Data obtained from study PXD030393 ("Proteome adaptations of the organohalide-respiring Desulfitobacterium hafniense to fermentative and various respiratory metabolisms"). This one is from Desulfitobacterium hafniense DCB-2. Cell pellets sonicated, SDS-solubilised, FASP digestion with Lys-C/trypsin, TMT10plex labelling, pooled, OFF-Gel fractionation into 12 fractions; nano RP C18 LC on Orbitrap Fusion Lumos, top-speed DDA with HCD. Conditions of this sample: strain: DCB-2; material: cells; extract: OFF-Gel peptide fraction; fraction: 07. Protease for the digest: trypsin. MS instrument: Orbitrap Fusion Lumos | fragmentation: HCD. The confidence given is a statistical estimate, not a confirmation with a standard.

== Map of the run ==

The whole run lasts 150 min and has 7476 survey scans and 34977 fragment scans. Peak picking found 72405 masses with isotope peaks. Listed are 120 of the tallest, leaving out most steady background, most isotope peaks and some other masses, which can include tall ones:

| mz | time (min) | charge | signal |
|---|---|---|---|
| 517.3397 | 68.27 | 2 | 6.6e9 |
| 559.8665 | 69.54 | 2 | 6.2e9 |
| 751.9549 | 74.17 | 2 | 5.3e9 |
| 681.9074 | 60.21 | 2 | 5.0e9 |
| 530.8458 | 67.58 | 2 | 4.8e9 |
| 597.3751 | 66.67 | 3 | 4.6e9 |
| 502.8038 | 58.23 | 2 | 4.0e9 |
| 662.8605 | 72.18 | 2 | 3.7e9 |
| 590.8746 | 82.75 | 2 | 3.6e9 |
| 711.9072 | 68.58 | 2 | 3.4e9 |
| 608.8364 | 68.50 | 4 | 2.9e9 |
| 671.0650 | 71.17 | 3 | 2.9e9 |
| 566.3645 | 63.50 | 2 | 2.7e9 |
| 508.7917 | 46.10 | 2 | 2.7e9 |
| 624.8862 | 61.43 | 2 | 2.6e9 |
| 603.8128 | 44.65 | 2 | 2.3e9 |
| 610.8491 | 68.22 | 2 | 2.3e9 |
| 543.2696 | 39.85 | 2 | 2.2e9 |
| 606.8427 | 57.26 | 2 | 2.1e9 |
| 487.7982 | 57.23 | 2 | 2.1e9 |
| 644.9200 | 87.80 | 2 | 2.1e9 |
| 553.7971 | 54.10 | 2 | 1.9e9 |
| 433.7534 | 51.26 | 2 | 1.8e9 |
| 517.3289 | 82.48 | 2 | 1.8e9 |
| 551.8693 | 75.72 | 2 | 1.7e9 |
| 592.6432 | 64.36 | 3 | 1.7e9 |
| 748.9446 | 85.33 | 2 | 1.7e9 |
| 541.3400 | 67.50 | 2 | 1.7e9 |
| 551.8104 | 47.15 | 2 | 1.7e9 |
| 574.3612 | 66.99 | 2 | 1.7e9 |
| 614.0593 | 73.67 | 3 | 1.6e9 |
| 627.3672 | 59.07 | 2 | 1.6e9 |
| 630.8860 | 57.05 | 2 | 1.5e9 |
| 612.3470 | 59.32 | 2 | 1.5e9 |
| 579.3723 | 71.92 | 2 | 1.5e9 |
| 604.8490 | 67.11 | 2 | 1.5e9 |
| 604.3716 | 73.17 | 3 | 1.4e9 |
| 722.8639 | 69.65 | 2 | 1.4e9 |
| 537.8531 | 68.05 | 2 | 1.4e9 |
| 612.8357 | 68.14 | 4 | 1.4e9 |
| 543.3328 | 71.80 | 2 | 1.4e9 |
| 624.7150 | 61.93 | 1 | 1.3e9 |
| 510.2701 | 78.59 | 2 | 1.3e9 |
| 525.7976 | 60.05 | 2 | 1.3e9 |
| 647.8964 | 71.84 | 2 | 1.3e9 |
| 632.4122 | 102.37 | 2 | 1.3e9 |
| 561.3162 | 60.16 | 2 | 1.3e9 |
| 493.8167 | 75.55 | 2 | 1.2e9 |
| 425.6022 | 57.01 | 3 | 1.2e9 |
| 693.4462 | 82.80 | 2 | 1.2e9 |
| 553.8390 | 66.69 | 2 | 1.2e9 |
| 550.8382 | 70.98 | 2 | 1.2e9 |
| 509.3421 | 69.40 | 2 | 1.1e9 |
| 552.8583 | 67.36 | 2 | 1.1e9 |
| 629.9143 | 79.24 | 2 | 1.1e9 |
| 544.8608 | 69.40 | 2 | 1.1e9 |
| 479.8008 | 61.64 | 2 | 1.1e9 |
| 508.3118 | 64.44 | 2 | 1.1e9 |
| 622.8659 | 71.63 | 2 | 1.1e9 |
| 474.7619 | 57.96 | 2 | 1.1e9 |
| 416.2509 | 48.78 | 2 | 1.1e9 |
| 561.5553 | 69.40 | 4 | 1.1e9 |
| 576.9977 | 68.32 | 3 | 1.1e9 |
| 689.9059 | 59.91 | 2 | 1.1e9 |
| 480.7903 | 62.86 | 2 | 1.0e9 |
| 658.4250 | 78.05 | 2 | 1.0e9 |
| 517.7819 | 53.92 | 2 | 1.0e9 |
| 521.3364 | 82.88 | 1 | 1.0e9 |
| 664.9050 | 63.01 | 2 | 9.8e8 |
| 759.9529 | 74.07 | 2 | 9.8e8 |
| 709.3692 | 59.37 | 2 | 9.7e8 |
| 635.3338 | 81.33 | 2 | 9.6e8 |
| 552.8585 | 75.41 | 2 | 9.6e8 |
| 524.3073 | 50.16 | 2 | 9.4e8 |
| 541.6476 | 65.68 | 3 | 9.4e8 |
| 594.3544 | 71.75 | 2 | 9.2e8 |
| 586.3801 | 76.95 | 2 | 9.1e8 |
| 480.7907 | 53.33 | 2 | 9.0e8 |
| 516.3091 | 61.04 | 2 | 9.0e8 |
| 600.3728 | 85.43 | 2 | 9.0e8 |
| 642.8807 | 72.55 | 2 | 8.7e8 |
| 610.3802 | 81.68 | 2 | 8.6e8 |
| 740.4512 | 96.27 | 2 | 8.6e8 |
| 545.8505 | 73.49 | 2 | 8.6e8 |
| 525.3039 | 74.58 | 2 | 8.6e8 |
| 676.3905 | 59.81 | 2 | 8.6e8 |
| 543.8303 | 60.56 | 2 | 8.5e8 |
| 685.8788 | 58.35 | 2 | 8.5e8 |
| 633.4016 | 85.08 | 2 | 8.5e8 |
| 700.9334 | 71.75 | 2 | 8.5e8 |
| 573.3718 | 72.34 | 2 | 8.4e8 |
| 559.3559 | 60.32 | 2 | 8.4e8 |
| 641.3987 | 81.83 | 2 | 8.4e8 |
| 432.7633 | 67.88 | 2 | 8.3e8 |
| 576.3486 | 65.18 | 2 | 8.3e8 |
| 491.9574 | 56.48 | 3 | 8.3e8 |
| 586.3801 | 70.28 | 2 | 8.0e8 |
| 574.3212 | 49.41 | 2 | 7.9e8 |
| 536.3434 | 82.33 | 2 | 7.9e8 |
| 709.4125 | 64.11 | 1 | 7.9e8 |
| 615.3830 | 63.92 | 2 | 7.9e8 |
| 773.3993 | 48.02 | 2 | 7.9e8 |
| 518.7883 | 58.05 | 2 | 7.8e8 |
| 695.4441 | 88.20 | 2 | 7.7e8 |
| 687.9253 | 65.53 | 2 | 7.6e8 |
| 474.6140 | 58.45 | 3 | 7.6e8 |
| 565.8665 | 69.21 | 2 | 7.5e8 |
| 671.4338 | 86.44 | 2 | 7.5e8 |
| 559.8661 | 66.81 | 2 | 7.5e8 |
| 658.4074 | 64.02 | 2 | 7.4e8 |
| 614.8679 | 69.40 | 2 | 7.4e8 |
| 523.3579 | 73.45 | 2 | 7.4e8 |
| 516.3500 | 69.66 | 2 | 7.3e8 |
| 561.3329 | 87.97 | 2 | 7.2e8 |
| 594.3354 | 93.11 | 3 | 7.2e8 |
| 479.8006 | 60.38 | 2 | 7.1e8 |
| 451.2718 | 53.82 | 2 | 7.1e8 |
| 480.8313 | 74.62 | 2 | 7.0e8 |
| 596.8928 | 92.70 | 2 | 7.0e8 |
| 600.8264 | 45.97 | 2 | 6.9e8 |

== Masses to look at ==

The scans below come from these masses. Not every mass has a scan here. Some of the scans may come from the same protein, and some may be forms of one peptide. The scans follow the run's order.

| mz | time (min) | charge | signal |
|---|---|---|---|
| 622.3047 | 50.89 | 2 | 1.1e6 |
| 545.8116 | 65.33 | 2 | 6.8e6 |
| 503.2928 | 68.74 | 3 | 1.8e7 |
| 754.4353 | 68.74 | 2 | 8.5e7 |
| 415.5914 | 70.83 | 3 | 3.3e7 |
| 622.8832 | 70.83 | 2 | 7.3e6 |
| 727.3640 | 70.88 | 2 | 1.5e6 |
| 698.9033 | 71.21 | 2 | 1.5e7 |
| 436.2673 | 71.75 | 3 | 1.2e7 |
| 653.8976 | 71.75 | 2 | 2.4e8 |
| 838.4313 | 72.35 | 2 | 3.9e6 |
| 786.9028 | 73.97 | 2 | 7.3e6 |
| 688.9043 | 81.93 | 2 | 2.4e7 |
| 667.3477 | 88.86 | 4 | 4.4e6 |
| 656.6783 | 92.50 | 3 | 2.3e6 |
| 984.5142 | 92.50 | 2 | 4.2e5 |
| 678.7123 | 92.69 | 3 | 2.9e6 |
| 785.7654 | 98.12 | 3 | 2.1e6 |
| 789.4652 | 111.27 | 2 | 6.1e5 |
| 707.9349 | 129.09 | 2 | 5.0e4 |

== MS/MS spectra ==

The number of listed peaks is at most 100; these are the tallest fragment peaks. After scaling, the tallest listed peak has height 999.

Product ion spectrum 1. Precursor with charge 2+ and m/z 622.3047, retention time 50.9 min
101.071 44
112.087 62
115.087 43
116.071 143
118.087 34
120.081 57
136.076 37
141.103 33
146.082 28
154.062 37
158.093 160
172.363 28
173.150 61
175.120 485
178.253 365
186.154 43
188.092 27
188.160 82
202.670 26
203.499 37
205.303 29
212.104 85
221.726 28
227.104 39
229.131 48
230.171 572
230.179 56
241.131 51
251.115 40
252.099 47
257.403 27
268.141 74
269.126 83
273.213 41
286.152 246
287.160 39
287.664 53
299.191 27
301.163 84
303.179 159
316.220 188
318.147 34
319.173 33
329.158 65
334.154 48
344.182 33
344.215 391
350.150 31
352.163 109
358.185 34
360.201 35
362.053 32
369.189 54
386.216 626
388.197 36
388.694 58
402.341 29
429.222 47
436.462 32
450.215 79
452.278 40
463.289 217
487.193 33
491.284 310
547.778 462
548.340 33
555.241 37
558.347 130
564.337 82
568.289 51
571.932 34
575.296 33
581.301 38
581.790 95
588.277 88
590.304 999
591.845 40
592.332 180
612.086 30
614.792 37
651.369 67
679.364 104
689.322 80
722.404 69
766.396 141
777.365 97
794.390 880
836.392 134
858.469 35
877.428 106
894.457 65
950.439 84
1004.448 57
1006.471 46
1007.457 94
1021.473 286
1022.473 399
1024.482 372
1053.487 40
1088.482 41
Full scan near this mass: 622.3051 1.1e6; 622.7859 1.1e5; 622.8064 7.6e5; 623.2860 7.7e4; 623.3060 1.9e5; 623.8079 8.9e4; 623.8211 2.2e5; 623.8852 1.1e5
Call: (tmt)-NFTSDM(ox)QR
Confidence: very strong
Marked peaks: {"175.120": "y1+", "303.179": "y2+", "450.215": "y3+", "344.215": "b1+", "491.284": "b2+", "592.332": "b3+", "679.364": "b4+", "794.390": "b5+", "158.093": "y1-NH3+", "286.152": "y2-NH3+", "386.216": "y3-CH4SO+", "588.277": "y5-CH4SO+", "689.322": "y6-CH4SO+", "836.392": "y7-CH4SO+", "777.365": "b5-NH3+", "877.428": "b6-CH4SO+", "316.220": "a1+", "463.289": "a2+", "564.337": "a3+", "651.369": "a4+", "766.396": "a5+", "590.304": "precursor-CH4SO++", "101.071": "imm Q", "112.087": "imm R-NH3", "120.081": "imm F", "230.171": "whole tag"}

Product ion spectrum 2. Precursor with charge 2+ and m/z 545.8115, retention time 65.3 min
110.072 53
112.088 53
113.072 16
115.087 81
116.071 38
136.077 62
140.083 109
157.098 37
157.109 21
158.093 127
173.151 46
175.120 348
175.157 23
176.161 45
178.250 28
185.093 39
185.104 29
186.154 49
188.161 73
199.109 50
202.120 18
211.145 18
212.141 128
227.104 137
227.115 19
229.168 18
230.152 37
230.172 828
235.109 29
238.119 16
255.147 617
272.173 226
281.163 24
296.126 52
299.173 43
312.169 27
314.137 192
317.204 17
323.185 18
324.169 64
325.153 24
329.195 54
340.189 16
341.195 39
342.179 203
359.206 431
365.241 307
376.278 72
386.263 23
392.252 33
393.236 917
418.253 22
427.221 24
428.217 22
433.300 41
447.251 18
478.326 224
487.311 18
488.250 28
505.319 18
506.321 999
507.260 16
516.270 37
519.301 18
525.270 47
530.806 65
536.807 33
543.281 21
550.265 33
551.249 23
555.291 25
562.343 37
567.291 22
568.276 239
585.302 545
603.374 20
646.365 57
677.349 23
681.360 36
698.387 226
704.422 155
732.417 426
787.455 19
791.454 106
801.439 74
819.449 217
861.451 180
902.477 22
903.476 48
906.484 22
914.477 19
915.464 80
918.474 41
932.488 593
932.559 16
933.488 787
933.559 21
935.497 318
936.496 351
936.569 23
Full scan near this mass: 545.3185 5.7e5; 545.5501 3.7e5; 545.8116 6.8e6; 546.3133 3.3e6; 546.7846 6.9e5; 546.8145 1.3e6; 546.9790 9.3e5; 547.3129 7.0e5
Call: (tmt)-YIPESPR
Confidence: very strong
Marked peaks: {"175.120": "y1+", "272.173": "y2+", "359.206": "y3+", "488.250": "y4+", "585.302": "y5+", "698.387": "y6+", "393.236": "b1+", "506.321": "b2+", "603.374": "b3+", "732.417": "b4+", "819.449": "b5+", "157.109": "y1-H2O+", "158.093": "y1-NH3+", "255.147": "y2-NH3+", "341.195": "y3-H2O+", "342.179": "y3-NH3+", "567.291": "y5-H2O+", "568.276": "y5-NH3+", "681.360": "y6-NH3+", "801.439": "b5-H2O+", "365.241": "a1+", "478.326": "a2+", "704.422": "a4+", "791.454": "a5+", "536.807": "precursor-H2O++", "157.098": "SP-CO internal", "185.093": "SP internal", "199.109": "PE-CO internal", "211.145": "IP internal", "227.104": "PE internal", "296.126": "PES-H2O internal", "314.137": "PES internal", "340.189": "IPE internal", "427.221": "IPES internal", "112.088": "imm R-NH3", "136.077": "imm Y", "230.172": "whole tag"}

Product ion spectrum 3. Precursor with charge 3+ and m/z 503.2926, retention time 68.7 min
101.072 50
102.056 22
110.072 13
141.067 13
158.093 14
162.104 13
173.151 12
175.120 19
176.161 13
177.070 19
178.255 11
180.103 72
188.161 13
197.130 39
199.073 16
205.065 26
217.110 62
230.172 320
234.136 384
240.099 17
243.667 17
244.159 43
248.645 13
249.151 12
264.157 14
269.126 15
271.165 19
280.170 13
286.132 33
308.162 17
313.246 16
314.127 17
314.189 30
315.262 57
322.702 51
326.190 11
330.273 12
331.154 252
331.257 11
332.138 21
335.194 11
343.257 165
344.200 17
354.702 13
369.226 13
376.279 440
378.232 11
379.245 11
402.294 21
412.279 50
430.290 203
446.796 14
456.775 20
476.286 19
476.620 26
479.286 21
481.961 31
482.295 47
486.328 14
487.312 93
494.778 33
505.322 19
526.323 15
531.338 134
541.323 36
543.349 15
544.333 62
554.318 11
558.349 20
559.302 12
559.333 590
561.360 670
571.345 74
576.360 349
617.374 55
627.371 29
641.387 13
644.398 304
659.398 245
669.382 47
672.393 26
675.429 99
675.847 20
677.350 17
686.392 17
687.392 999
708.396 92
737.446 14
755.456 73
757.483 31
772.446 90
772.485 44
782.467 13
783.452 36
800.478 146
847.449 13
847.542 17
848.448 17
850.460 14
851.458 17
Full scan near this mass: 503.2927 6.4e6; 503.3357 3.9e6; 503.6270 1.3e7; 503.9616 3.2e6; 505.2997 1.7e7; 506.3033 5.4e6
Call: (tmt)-LSEQIM(ox)GQK(tmt)
Confidence: very strong
Marked peaks: {"376.279": "y1+", "561.360": "y3+", "708.396": "y4+", "354.702": "y4++", "343.257": "b1+", "430.290": "b2+", "559.333": "b3+", "687.392": "b4+", "800.478": "b5+", "486.328": "y2-H2O+", "487.312": "y2-NH3+", "244.159": "y2-NH3++", "543.349": "y3-H2O+", "544.333": "y3-NH3+", "644.398": "y4-CH4SO+", "322.702": "y4-CH4SO++", "757.483": "y5-CH4SO+", "412.279": "b2-H2O+", "541.323": "b3-H2O+", "669.382": "b4-H2O+", "782.467": "b5-H2O+", "783.452": "b5-NH3+", "315.262": "a1+", "402.294": "a2+", "531.338": "a3+", "659.398": "a4+", "772.485": "a5+", "481.961": "precursor-CH4SO+++", "177.070": "M(ox)G-CO internal", "205.065": "M(ox)G internal", "101.072": "imm Q", "102.056": "imm E", "230.172": "whole tag", "482.295": "precursor-CH4SO+++ isotope"}

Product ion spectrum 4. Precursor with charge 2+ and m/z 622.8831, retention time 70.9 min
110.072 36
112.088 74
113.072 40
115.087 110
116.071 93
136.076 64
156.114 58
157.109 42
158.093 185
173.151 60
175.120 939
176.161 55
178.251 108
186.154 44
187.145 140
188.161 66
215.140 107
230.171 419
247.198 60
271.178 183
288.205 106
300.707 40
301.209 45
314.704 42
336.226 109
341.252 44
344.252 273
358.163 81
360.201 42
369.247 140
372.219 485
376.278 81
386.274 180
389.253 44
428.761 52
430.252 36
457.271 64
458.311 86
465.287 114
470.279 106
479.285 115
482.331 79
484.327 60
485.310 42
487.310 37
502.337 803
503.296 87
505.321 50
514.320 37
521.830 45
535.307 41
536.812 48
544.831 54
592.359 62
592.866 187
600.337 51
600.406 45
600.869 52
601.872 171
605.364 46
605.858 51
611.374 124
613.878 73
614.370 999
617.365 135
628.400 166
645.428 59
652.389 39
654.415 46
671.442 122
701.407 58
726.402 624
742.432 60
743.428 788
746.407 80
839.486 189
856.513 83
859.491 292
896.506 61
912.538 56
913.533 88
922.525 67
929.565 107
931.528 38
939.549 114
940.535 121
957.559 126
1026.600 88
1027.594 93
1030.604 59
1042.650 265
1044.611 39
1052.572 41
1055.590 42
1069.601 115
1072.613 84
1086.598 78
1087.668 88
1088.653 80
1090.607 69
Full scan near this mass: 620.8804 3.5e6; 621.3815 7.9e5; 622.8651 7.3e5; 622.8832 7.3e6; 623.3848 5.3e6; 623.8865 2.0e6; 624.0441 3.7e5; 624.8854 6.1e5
Call: (tmt)-RIEDLTLR
Confidence: very strong
Marked peaks: {"175.120": "y1+", "288.205": "y2+", "389.253": "y3+", "502.337": "y4+", "617.365": "y5+", "746.407": "y6+", "859.491": "y7+", "430.252": "y7++", "386.274": "b1+", "628.400": "b3+", "743.428": "b4+", "372.219": "b4++", "856.513": "b5+", "428.761": "b5++", "957.559": "b6+", "479.285": "b6++", "157.109": "y1-H2O+", "158.093": "y1-NH3+", "271.178": "y2-NH3+", "484.327": "y4-H2O+", "485.310": "y4-NH3+", "600.337": "y5-NH3+", "482.331": "b2-NH3+", "611.374": "b3-NH3+", "726.402": "b4-NH3+", "839.486": "b5-NH3+", "939.549": "b6-H2O+", "940.535": "b6-NH3+", "470.279": "b6-H2O++", "600.406": "a3+", "929.565": "a6+", "613.878": "precursor-H2O++", "614.370": "precursor-NH3++", "187.145": "LT-CO internal", "215.140": "LT internal", "358.163": "IED internal", "112.088": "imm R-NH3", "230.171": "whole tag"}

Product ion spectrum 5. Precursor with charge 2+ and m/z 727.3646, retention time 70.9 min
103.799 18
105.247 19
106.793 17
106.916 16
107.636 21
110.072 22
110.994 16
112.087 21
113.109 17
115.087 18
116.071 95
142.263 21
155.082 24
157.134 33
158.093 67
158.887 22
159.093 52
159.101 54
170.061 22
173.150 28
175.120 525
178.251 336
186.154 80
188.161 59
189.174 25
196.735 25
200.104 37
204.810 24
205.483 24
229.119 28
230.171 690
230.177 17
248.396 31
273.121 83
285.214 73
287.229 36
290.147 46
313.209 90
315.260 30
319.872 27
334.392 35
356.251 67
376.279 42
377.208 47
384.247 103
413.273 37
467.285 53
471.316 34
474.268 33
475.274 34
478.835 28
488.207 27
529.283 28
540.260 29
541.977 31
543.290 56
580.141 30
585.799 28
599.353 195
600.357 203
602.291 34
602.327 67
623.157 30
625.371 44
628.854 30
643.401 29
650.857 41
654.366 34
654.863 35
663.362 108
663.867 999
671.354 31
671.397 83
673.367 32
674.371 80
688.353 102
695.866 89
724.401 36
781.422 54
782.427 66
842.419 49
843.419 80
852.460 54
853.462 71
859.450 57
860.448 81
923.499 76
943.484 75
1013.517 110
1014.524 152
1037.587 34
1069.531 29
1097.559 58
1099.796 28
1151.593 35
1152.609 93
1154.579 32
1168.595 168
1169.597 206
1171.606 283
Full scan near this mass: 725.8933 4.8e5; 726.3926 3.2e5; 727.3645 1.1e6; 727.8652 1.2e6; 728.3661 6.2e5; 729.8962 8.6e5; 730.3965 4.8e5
Call: (tmt)-M(ox)AM(ox)WAGAAIDR
Confidence: strong
Marked peaks: {"175.120": "y1+", "290.147": "y2+", "474.268": "y4+", "602.327": "y6+", "673.367": "y7+", "859.450": "y8+", "377.208": "b1+", "158.093": "y1-NH3+", "273.121": "y2-NH3+", "842.419": "y8-NH3+", "1013.517": "y10-CH4SO+", "384.247": "b2-CH4SO+", "112.087": "imm R-NH3", "159.093": "imm W", "230.171": "whole tag"}

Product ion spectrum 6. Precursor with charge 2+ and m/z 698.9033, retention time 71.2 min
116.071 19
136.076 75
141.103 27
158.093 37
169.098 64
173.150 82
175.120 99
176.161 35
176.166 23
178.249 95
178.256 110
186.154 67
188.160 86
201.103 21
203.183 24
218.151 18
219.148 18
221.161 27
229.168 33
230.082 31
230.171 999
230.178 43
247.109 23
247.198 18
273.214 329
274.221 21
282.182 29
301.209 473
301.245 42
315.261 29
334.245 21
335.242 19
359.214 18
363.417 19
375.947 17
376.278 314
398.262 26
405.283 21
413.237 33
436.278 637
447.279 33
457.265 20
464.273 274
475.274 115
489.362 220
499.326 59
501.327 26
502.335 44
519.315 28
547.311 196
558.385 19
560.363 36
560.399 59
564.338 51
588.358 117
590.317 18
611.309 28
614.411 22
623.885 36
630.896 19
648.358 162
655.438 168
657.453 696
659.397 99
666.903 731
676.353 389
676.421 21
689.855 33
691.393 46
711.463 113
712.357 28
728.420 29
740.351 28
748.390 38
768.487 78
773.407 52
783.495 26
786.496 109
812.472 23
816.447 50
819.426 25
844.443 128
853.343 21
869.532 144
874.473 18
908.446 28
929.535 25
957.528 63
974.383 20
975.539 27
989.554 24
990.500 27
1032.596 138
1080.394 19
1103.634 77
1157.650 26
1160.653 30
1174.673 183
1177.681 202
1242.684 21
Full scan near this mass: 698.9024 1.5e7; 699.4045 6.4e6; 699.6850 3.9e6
Call: (tmt)-AYM(ox)EPALK(tmt)
Confidence: very strong
Marked peaks: {"376.278": "y1+", "489.362": "y2+", "560.399": "y3+", "657.453": "y4+", "786.496": "y5+", "301.209": "b1+", "464.273": "b2+", "611.309": "b3+", "740.351": "b4+", "908.446": "b6+", "768.487": "y5-H2O+", "869.532": "y6-CH4SO+", "1032.596": "y7-CH4SO+", "547.311": "b3-CH4SO+", "676.353": "b4-CH4SO+", "773.407": "b5-CH4SO+", "844.443": "b6-CH4SO+", "957.528": "b7-CH4SO+", "273.214": "a1+", "436.278": "a2+", "712.357": "a4+", "666.903": "precursor-CH4SO++", "282.182": "PAL internal", "136.076": "imm Y", "230.171": "whole tag"}

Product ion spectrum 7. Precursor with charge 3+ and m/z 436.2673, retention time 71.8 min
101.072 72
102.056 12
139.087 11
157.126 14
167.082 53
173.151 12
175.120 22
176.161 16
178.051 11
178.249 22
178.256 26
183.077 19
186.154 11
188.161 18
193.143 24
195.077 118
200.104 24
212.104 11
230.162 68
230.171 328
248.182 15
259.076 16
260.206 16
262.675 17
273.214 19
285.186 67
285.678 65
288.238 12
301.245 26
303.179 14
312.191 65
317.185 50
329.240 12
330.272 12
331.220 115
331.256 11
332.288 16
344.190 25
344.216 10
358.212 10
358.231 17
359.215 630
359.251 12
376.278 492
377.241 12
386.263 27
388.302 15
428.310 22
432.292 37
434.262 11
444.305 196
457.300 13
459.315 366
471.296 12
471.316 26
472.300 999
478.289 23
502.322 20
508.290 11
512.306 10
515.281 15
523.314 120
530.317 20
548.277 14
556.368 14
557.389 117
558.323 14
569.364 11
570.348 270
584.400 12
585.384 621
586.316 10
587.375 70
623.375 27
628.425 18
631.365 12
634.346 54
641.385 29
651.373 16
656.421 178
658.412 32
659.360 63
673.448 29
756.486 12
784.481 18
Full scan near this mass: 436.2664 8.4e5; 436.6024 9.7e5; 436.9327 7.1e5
Call: (tmt)-ELLAQM(ox)K(tmt)
Confidence: very strong
Marked peaks: {"376.278": "y1+", "523.314": "y2+", "651.373": "y3+", "359.215": "b1+", "472.300": "b2+", "585.384": "b3+", "656.421": "b4+", "784.481": "b5+", "359.251": "y1-NH3+", "459.315": "y2-CH4SO+", "587.375": "y3-CH4SO+", "634.346": "y3-NH3+", "658.412": "y4-CH4SO+", "331.220": "a1+", "444.305": "a2+", "557.389": "a3+", "628.425": "a4+", "756.486": "a5+", "200.104": "AQ internal", "101.072": "imm Q", "102.056": "imm E", "230.171": "whole tag"}

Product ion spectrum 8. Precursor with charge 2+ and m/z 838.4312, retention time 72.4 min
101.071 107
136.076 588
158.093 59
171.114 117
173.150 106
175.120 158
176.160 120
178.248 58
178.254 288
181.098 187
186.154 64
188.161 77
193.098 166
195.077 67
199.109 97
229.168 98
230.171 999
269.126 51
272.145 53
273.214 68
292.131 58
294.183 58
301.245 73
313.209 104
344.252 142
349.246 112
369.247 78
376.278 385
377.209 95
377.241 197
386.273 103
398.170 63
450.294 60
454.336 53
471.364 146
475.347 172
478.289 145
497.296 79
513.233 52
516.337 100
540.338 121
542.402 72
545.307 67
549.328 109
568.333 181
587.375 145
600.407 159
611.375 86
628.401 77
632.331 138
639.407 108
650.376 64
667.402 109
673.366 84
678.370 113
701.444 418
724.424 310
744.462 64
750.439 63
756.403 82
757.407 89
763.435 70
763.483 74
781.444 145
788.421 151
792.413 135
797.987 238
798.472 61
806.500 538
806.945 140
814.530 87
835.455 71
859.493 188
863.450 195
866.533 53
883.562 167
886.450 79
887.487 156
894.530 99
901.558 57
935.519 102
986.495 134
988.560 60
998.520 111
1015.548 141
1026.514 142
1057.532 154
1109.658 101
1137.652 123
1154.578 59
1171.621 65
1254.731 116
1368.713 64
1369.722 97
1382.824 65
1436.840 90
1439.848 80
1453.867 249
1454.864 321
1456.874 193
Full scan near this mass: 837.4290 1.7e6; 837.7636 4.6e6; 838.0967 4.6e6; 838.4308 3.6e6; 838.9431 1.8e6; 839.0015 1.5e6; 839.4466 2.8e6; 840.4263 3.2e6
Call: no confident match

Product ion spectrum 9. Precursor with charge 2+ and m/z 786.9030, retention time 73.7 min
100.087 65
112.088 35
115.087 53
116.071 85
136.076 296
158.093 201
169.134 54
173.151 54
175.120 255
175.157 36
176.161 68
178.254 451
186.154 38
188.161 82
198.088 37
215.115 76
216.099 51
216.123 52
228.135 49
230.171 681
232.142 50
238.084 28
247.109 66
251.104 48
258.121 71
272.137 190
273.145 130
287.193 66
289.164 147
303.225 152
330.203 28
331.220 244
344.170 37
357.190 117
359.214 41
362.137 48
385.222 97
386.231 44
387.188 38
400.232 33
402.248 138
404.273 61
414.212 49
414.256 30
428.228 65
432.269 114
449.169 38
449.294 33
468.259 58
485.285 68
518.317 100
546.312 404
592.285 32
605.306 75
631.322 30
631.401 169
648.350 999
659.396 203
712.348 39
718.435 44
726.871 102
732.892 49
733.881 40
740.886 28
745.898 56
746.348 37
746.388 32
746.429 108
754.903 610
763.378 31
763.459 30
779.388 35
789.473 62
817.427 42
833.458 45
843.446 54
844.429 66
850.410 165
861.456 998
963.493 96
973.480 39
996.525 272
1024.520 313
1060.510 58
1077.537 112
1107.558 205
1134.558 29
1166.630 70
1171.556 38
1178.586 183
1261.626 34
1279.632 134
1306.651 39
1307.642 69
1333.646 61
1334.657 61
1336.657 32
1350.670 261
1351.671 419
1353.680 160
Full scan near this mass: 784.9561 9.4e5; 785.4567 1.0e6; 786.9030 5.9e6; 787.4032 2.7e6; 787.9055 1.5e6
Call: (tmt)-TTNLSDYM(ox)IGGR
Confidence: very strong
Marked peaks: {"175.120": "y1+", "232.142": "y2+", "289.164": "y3+", "402.248": "y4+", "712.348": "y6+", "331.220": "b1+", "432.269": "b2+", "546.312": "b3+", "659.396": "b4+", "746.429": "b5+", "861.456": "b6+", "1024.520": "b7+", "1171.556": "b8+", "158.093": "y1-NH3+", "215.115": "y2-NH3+", "272.137": "y3-NH3+", "385.222": "y4-NH3+", "485.285": "y5-CH4SO+", "648.350": "y6-CH4SO+", "763.378": "y7-CH4SO+", "850.410": "y8-CH4SO+", "963.493": "y9-CH4SO+", "1077.537": "y10-CH4SO+", "1178.586": "y11-CH4SO+", "414.256": "b2-H2O+", "843.446": "b6-H2O+", "844.429": "b6-NH3+", "1107.558": "b8-CH4SO+", "303.225": "a1+", "404.273": "a2+", "518.317": "a3+", "631.401": "a4+", "718.435": "a5+", "833.458": "a6+", "996.525": "a7+", "754.903": "precursor-CH4SO++", "228.135": "IGG internal", "112.088": "imm R-NH3", "136.076": "imm Y", "230.171": "whole tag"}

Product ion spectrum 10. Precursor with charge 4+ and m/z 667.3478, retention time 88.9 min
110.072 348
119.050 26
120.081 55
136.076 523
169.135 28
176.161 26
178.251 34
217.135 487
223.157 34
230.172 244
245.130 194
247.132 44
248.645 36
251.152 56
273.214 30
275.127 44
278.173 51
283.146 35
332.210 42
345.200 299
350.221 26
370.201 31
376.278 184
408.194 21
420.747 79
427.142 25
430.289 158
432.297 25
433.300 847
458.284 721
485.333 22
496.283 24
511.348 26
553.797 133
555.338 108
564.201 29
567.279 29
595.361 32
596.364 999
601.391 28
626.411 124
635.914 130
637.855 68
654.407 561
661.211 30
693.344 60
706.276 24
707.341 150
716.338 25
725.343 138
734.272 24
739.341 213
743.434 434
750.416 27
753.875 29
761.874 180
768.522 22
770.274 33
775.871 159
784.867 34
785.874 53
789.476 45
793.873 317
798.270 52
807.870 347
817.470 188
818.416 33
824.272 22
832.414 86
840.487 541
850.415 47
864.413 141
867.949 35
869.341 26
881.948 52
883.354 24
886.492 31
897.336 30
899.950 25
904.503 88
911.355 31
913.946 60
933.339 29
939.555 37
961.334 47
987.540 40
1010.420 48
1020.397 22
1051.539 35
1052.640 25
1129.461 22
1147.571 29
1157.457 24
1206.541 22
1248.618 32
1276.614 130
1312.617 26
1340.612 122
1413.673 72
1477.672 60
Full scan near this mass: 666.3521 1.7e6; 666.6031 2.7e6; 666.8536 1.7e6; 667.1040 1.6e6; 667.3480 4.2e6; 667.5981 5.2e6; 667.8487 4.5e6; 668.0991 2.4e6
Call: (tmt)-DIPVYSM(ox)C(cam)EHHLVPFYGK(tmt)
Confidence: very strong
Marked peaks: {"376.278": "y1+", "433.300": "y2+", "596.364": "y3+", "743.434": "y4+", "840.487": "y5+", "420.747": "y5++", "939.555": "y6+", "1052.640": "y7+", "881.948": "y12++", "345.200": "b1+", "458.284": "b2+", "555.338": "b3+", "654.407": "b4+", "817.470": "b5+", "904.503": "b6+", "1051.539": "b7+", "1340.612": "b9+", "1477.672": "b10+", "739.341": "b10++", "807.870": "b11++", "864.413": "b12++", "913.946": "b13++", "886.492": "b6-H2O+", "987.540": "b7-CH4SO+", "1147.571": "b8-CH4SO+", "1276.614": "b9-CH4SO+", "1413.673": "b10-CH4SO+", "430.289": "a2+", "626.411": "a4+", "789.476": "a5+", "1312.617": "a9+", "217.135": "PF-CO internal", "223.157": "HL-CO internal", "245.130": "PF internal", "247.132": "HH-CO internal", "251.152": "HL internal", "275.127": "HH internal", "350.221": "HLV internal", "408.194": "PFY internal", "427.142": "C(cam)EH internal", "564.201": "C(cam)EHH internal", "110.072": "imm H", "120.081": "imm F", "136.076": "imm Y", "230.172": "whole tag"}

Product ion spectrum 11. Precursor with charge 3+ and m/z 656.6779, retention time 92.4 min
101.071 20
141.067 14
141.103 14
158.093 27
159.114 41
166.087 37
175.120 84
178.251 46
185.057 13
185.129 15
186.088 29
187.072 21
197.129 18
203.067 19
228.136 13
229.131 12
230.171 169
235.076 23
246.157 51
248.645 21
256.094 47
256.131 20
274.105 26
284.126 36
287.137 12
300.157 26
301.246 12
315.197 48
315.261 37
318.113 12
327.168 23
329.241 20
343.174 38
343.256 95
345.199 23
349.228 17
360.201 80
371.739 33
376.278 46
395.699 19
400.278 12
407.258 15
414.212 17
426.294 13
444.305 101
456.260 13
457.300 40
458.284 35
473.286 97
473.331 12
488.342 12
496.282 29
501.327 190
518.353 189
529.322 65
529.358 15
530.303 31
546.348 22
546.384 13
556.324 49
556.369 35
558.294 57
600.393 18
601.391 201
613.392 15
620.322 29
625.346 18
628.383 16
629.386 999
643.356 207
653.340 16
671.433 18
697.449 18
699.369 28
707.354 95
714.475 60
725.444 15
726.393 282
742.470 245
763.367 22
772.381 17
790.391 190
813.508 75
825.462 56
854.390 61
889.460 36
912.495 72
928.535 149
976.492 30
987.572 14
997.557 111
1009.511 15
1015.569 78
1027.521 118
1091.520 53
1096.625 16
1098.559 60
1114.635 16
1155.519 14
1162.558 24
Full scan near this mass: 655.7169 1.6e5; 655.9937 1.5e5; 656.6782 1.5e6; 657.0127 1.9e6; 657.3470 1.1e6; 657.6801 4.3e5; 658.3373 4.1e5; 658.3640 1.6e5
Call: (tmt)-LTGQIADSVM(ox)SM(ox)LNAR
Confidence: very strong
Marked peaks: {"175.120": "y1+", "246.157": "y2+", "360.201": "y3+", "473.286": "y4+", "620.322": "y5+", "707.354": "y6+", "854.390": "y7+", "1155.519": "y10+", "343.256": "b1+", "444.305": "b2+", "501.327": "b3+", "629.386": "b4+", "742.470": "b5+", "813.508": "b6+", "928.535": "b7+", "1015.569": "b8+", "1114.635": "b9+", "158.093": "y1-NH3+", "229.131": "y2-NH3+", "343.174": "y3-NH3+", "456.260": "y4-NH3+", "556.324": "y5-CH4SO+", "643.356": "y6-CH4SO+", "790.391": "y7-CH4SO+", "889.460": "y8-CH4SO+", "976.492": "y9-CH4SO+", "1091.520": "y10-CH4SO+", "1162.558": "y11-CH4SO+", "426.294": "b2-H2O+", "725.444": "b5-NH3+", "997.557": "b8-H2O+", "1096.625": "b9-H2O+", "315.261": "a1+", "473.331": "a3+", "601.391": "a4+", "714.475": "a5+", "987.572": "a8+", "185.057": "DS-H2O internal", "185.129": "IA internal", "186.088": "GQ internal", "187.072": "AD internal", "203.067": "DS internal", "228.136": "LN internal", "235.076": "M(ox)S internal", "256.094": "ADS-H2O internal", "274.105": "ADS internal", "287.137": "TGQ internal", "300.157": "IAD internal", "101.071": "imm Q", "230.171": "whole tag"}

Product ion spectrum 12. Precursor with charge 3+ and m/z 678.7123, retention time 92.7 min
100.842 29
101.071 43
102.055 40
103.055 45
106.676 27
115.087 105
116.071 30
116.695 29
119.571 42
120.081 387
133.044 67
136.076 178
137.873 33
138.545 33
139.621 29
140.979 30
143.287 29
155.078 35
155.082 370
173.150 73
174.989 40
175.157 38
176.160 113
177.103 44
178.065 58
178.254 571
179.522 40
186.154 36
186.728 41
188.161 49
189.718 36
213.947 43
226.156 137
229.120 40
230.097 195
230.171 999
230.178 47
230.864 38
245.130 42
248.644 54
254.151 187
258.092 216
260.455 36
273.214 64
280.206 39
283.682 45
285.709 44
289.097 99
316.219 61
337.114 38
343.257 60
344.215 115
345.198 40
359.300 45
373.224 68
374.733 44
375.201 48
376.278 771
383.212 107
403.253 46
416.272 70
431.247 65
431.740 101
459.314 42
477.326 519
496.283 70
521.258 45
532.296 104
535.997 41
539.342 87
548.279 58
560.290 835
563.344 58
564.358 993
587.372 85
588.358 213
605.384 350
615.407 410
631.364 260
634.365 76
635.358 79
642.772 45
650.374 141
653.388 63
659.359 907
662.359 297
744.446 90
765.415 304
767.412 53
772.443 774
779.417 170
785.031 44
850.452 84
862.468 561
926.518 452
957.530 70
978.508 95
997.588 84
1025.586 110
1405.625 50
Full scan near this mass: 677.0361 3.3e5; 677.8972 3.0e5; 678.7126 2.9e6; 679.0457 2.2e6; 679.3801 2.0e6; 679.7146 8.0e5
Call: (tmt)-NSEVLPGVFPC(cam)QTK(tmt)
Confidence: very strong
Marked peaks: {"376.278": "y1+", "477.326": "y2+", "605.384": "y3+", "765.415": "y4+", "383.212": "y4++", "862.468": "y5+", "431.740": "y5++", "344.215": "b1+", "431.247": "b2+", "560.290": "b3+", "659.359": "b4+", "772.443": "b5+", "926.518": "b7+", "1025.586": "b8+", "459.314": "y2-H2O+", "587.372": "y3-H2O+", "588.358": "y3-NH3+", "316.219": "a1+", "403.253": "a2+", "532.296": "a3+", "631.364": "a4+", "744.446": "a5+", "997.588": "a8+", "155.082": "PG internal", "229.120": "EV internal", "230.097": "PC(cam)-CO internal", "245.130": "FP internal", "254.151": "PGV internal", "258.092": "PC(cam) internal", "289.097": "C(cam)Q internal", "101.071": "imm Q", "102.055": "imm E", "120.081": "imm F", "133.044": "imm C(cam)", "230.171": "whole tag"}

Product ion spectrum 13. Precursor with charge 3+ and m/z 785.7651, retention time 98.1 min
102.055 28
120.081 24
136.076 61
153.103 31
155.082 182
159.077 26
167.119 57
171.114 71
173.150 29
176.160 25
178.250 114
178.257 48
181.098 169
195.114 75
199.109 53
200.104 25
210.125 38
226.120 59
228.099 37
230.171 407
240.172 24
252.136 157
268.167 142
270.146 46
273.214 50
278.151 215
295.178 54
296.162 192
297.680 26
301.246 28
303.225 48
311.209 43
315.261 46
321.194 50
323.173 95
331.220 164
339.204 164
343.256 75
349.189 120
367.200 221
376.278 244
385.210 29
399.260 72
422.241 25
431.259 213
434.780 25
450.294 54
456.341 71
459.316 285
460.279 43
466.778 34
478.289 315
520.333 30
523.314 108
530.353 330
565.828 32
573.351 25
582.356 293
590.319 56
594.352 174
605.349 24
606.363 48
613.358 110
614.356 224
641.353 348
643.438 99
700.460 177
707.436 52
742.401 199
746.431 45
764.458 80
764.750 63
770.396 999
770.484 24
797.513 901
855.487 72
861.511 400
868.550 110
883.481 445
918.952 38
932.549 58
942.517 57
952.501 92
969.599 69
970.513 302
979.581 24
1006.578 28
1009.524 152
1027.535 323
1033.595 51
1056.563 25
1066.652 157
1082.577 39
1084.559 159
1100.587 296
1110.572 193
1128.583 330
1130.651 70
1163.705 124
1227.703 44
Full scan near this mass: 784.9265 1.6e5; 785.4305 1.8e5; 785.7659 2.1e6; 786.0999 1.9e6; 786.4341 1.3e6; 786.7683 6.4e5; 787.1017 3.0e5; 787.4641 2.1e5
Call: (tmt)-TFYELSGTPPTAPGLAM(ox)K(tmt)
Confidence: very strong
Marked peaks: {"376.278": "y1+", "523.314": "y2+", "594.352": "y3+", "297.680": "y3++", "707.436": "y4+", "764.458": "y5+", "861.511": "y6+", "431.259": "y6++", "932.549": "y7+", "466.778": "y7++", "1033.595": "y8+", "1130.651": "y9+", "565.828": "y9++", "1227.703": "y10+", "614.356": "y10++", "331.220": "b1+", "478.289": "b2+", "641.353": "b3+", "770.396": "b4+", "883.481": "b5+", "970.513": "b6+", "1027.535": "b7+", "1128.583": "b8+", "459.316": "y2-CH4SO+", "530.353": "y3-CH4SO+", "643.438": "y4-CH4SO+", "700.460": "y5-CH4SO+", "797.513": "y6-CH4SO+", "399.260": "y6-CH4SO++", "868.550": "y7-CH4SO+", "434.780": "y7-CH4SO++", "969.599": "y8-CH4SO+", "1066.652": "y9-CH4SO+", "1163.705": "y10-CH4SO+", "582.356": "y10-CH4SO++", "605.349": "y10-H2O++", "460.279": "b2-H2O+", "952.501": "b6-H2O+", "1009.524": "b7-H2O+", "1110.572": "b8-H2O+", "303.225": "a1+", "450.294": "a2+", "613.358": "a3+", "742.401": "a4+", "855.487": "a5+", "942.517": "a6+", "1100.587": "a8+", "155.082": "PG internal", "159.077": "GT internal", "167.119": "PP-CO internal", "171.114": "GL internal", "181.098": "TP-H2O internal", "195.114": "PP internal", "199.109": "TP internal", "226.120": "APG internal", "252.136": "PTA-H2O internal", "268.167": "PGL internal", "270.146": "PTA internal", "278.151": "TPP-H2O internal", "296.162": "TPP internal", "339.204": "APGL internal", "367.200": "PPTA internal", "102.055": "imm E", "120.081": "imm F", "136.076": "imm Y", "230.171": "whole tag"}

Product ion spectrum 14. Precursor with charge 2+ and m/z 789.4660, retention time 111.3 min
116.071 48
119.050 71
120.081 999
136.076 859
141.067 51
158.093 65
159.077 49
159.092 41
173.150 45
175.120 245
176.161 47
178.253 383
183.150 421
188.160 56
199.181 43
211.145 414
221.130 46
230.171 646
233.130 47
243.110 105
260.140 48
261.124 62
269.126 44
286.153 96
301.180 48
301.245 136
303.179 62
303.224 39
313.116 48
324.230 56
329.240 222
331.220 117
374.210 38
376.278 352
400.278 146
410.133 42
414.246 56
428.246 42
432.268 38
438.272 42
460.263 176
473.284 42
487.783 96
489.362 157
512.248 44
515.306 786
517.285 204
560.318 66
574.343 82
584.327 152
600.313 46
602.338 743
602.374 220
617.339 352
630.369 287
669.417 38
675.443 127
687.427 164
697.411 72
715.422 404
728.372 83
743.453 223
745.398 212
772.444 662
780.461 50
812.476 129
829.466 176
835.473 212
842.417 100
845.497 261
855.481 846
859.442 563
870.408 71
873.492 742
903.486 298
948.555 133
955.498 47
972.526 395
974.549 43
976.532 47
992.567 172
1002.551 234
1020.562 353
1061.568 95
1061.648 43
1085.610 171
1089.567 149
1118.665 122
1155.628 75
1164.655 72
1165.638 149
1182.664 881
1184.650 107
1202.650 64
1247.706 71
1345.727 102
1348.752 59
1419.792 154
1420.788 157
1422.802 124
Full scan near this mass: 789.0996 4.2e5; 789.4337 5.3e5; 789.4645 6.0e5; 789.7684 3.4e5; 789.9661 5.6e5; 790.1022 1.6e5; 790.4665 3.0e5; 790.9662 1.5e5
Call: (tmt)-TEGLLC(cam)WIK(tmt)
Confidence: very strong
Marked peaks: {"376.278": "y1+", "489.362": "y2+", "675.443": "y3+", "835.473": "y4+", "948.555": "y5+", "1061.648": "y6+", "1118.665": "y7+", "1247.706": "y8+", "331.220": "b1+", "460.263": "b2+", "517.285": "b3+", "630.369": "b4+", "743.453": "b5+", "903.486": "b6+", "1089.567": "b7+", "1202.650": "b8+", "1184.650": "b8-H2O+", "303.224": "a1+", "432.268": "a2+", "602.374": "a4+", "1061.568": "a7+", "780.461": "precursor-H2O++", "159.092": "imm W", "230.171": "whole tag"}
Likely also present: (tmt)-VADSLGTFYPLINQGSGLQR, charge 3, m/z 789.10; its peaks: y1+ 175.120, y2+ 303.179, b2+ 400.278, y4+ 473.284, b3+ 515.306, y5+ 560.318, b4+ 602.338, y6+ 617.339, b5+ 715.422, y7+ 745.398, b6+ 772.444, y8+ 859.442, b7+ 873.492, y9+ 972.526, b8+ 1020.562, y10+ 1085.610, y11+ 1182.664, y12+ 1345.727

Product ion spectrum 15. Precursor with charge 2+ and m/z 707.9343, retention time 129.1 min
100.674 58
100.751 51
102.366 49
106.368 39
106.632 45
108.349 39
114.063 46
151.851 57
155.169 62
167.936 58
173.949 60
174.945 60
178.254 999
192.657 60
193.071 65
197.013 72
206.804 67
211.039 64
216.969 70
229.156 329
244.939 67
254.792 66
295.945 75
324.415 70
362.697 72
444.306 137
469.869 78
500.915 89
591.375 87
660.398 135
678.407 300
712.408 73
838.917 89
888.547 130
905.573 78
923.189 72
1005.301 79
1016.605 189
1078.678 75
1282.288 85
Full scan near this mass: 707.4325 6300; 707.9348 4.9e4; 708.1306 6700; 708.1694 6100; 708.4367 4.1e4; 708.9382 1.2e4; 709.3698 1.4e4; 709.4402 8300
Call: (tmt)-TLFSPLQIGPL
Confidence: very strong
Marked peaks: {"229.156": "y2+", "444.306": "b2+", "591.375": "b3+", "678.407": "b4+", "888.547": "b6+", "1016.605": "b7+", "660.398": "b4-H2O+"}

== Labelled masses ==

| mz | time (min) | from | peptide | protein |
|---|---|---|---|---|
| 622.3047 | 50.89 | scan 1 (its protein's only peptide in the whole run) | (tmt)-NFTSDM(ox)QR | Uncharacterized protein (B8FV48) (rests on one peptide) |
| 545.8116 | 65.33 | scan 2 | (tmt)-YIPESPR | Major facilitator superfamily MFS_1 (B8FP09) |
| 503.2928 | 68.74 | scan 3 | (tmt)-LSEQIM(ox)GQK(tmt) | Prokaryotic membrane lipoprotein lipid attachment site profile (B8FVQ8) |
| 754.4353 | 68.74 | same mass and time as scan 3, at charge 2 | (tmt)-LSEQIM(ox)GQK(tmt) | Prokaryotic membrane lipoprotein lipid attachment site profile (B8FVQ8) |
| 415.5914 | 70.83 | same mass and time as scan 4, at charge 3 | (tmt)-RIEDLTLR | Putative signal transduction protein with CBS and DRTGG domains (B8FTK3) |
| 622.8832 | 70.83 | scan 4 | (tmt)-RIEDLTLR | Putative signal transduction protein with CBS and DRTGG domains (B8FTK3) |
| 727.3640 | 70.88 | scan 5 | (tmt)-M(ox)AM(ox)WAGAAIDR | Fumarate reductase/succinate dehydrogenase flavoprotein domain protein (B8FZT9) |
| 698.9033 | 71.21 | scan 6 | (tmt)-AYM(ox)EPALK(tmt) | Fumarate reductase/succinate dehydrogenase flavoprotein domain protein (B8FZT9) |
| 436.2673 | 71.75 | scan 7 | (tmt)-ELLAQM(ox)K(tmt) | Prokaryotic membrane lipoprotein lipid attachment site profile (B8FVQ8) |
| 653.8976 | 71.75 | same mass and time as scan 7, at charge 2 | (tmt)-ELLAQM(ox)K(tmt) | Prokaryotic membrane lipoprotein lipid attachment site profile (B8FVQ8) |
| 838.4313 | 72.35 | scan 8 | no label | - |
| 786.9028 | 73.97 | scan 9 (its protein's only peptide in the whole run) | (tmt)-TTNLSDYM(ox)IGGR | Sodium/proline symporter (B8G100) (rests on one peptide) |
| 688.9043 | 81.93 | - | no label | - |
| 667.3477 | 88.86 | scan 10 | (tmt)-DIPVYSM(ox)C(cam)EHHLVPFYGK(tmt) | folE |
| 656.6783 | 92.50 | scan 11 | (tmt)-LTGQIADSVM(ox)SM(ox)LNAR | folE |
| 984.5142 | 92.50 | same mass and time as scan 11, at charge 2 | (tmt)-LTGQIADSVM(ox)SM(ox)LNAR | folE |
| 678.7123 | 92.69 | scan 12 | (tmt)-NSEVLPGVFPC(cam)QTK(tmt) | Fumarate reductase/succinate dehydrogenase flavoprotein domain protein (B8FZT9) |
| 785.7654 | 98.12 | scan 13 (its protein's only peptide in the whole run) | (tmt)-TFYELSGTPPTAPGLAM(ox)K(tmt) | Polysaccharide deacetylase (B8FYX0) (rests on one peptide) |
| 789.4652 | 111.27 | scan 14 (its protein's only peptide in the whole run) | (tmt)-TEGLLC(cam)WIK(tmt) | HEPN domain protein (B8FS85) (rests on one peptide) |
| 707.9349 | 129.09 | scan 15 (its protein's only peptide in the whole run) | (tmt)-TLFSPLQIGPL | NADH:flavin oxidoreductase/NADH oxidase (B8FPP1) (rests on one peptide) |

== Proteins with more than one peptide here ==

- Scans 3 and 7: 2 peptides of Prokaryotic membrane lipoprotein lipid attachment site profile (Dhaf_4456, B8FVQ8). These scans cover residues 65-73 and 108-114 of its 140 residues.
- Scans 5, 6 and 12: 3 peptides of Fumarate reductase/succinate dehydrogenase flavoprotein domain protein (Dhaf_1103, B8FZT9). These scans cover residues 322-332, 433-446 and 452-459 of its 598 residues.
- Scans 10 and 11: 2 peptides of GTP cyclohydrolase 1 (folE, B8FYT0). These scans cover residues 68-85 and 120-135 of its 185 residues.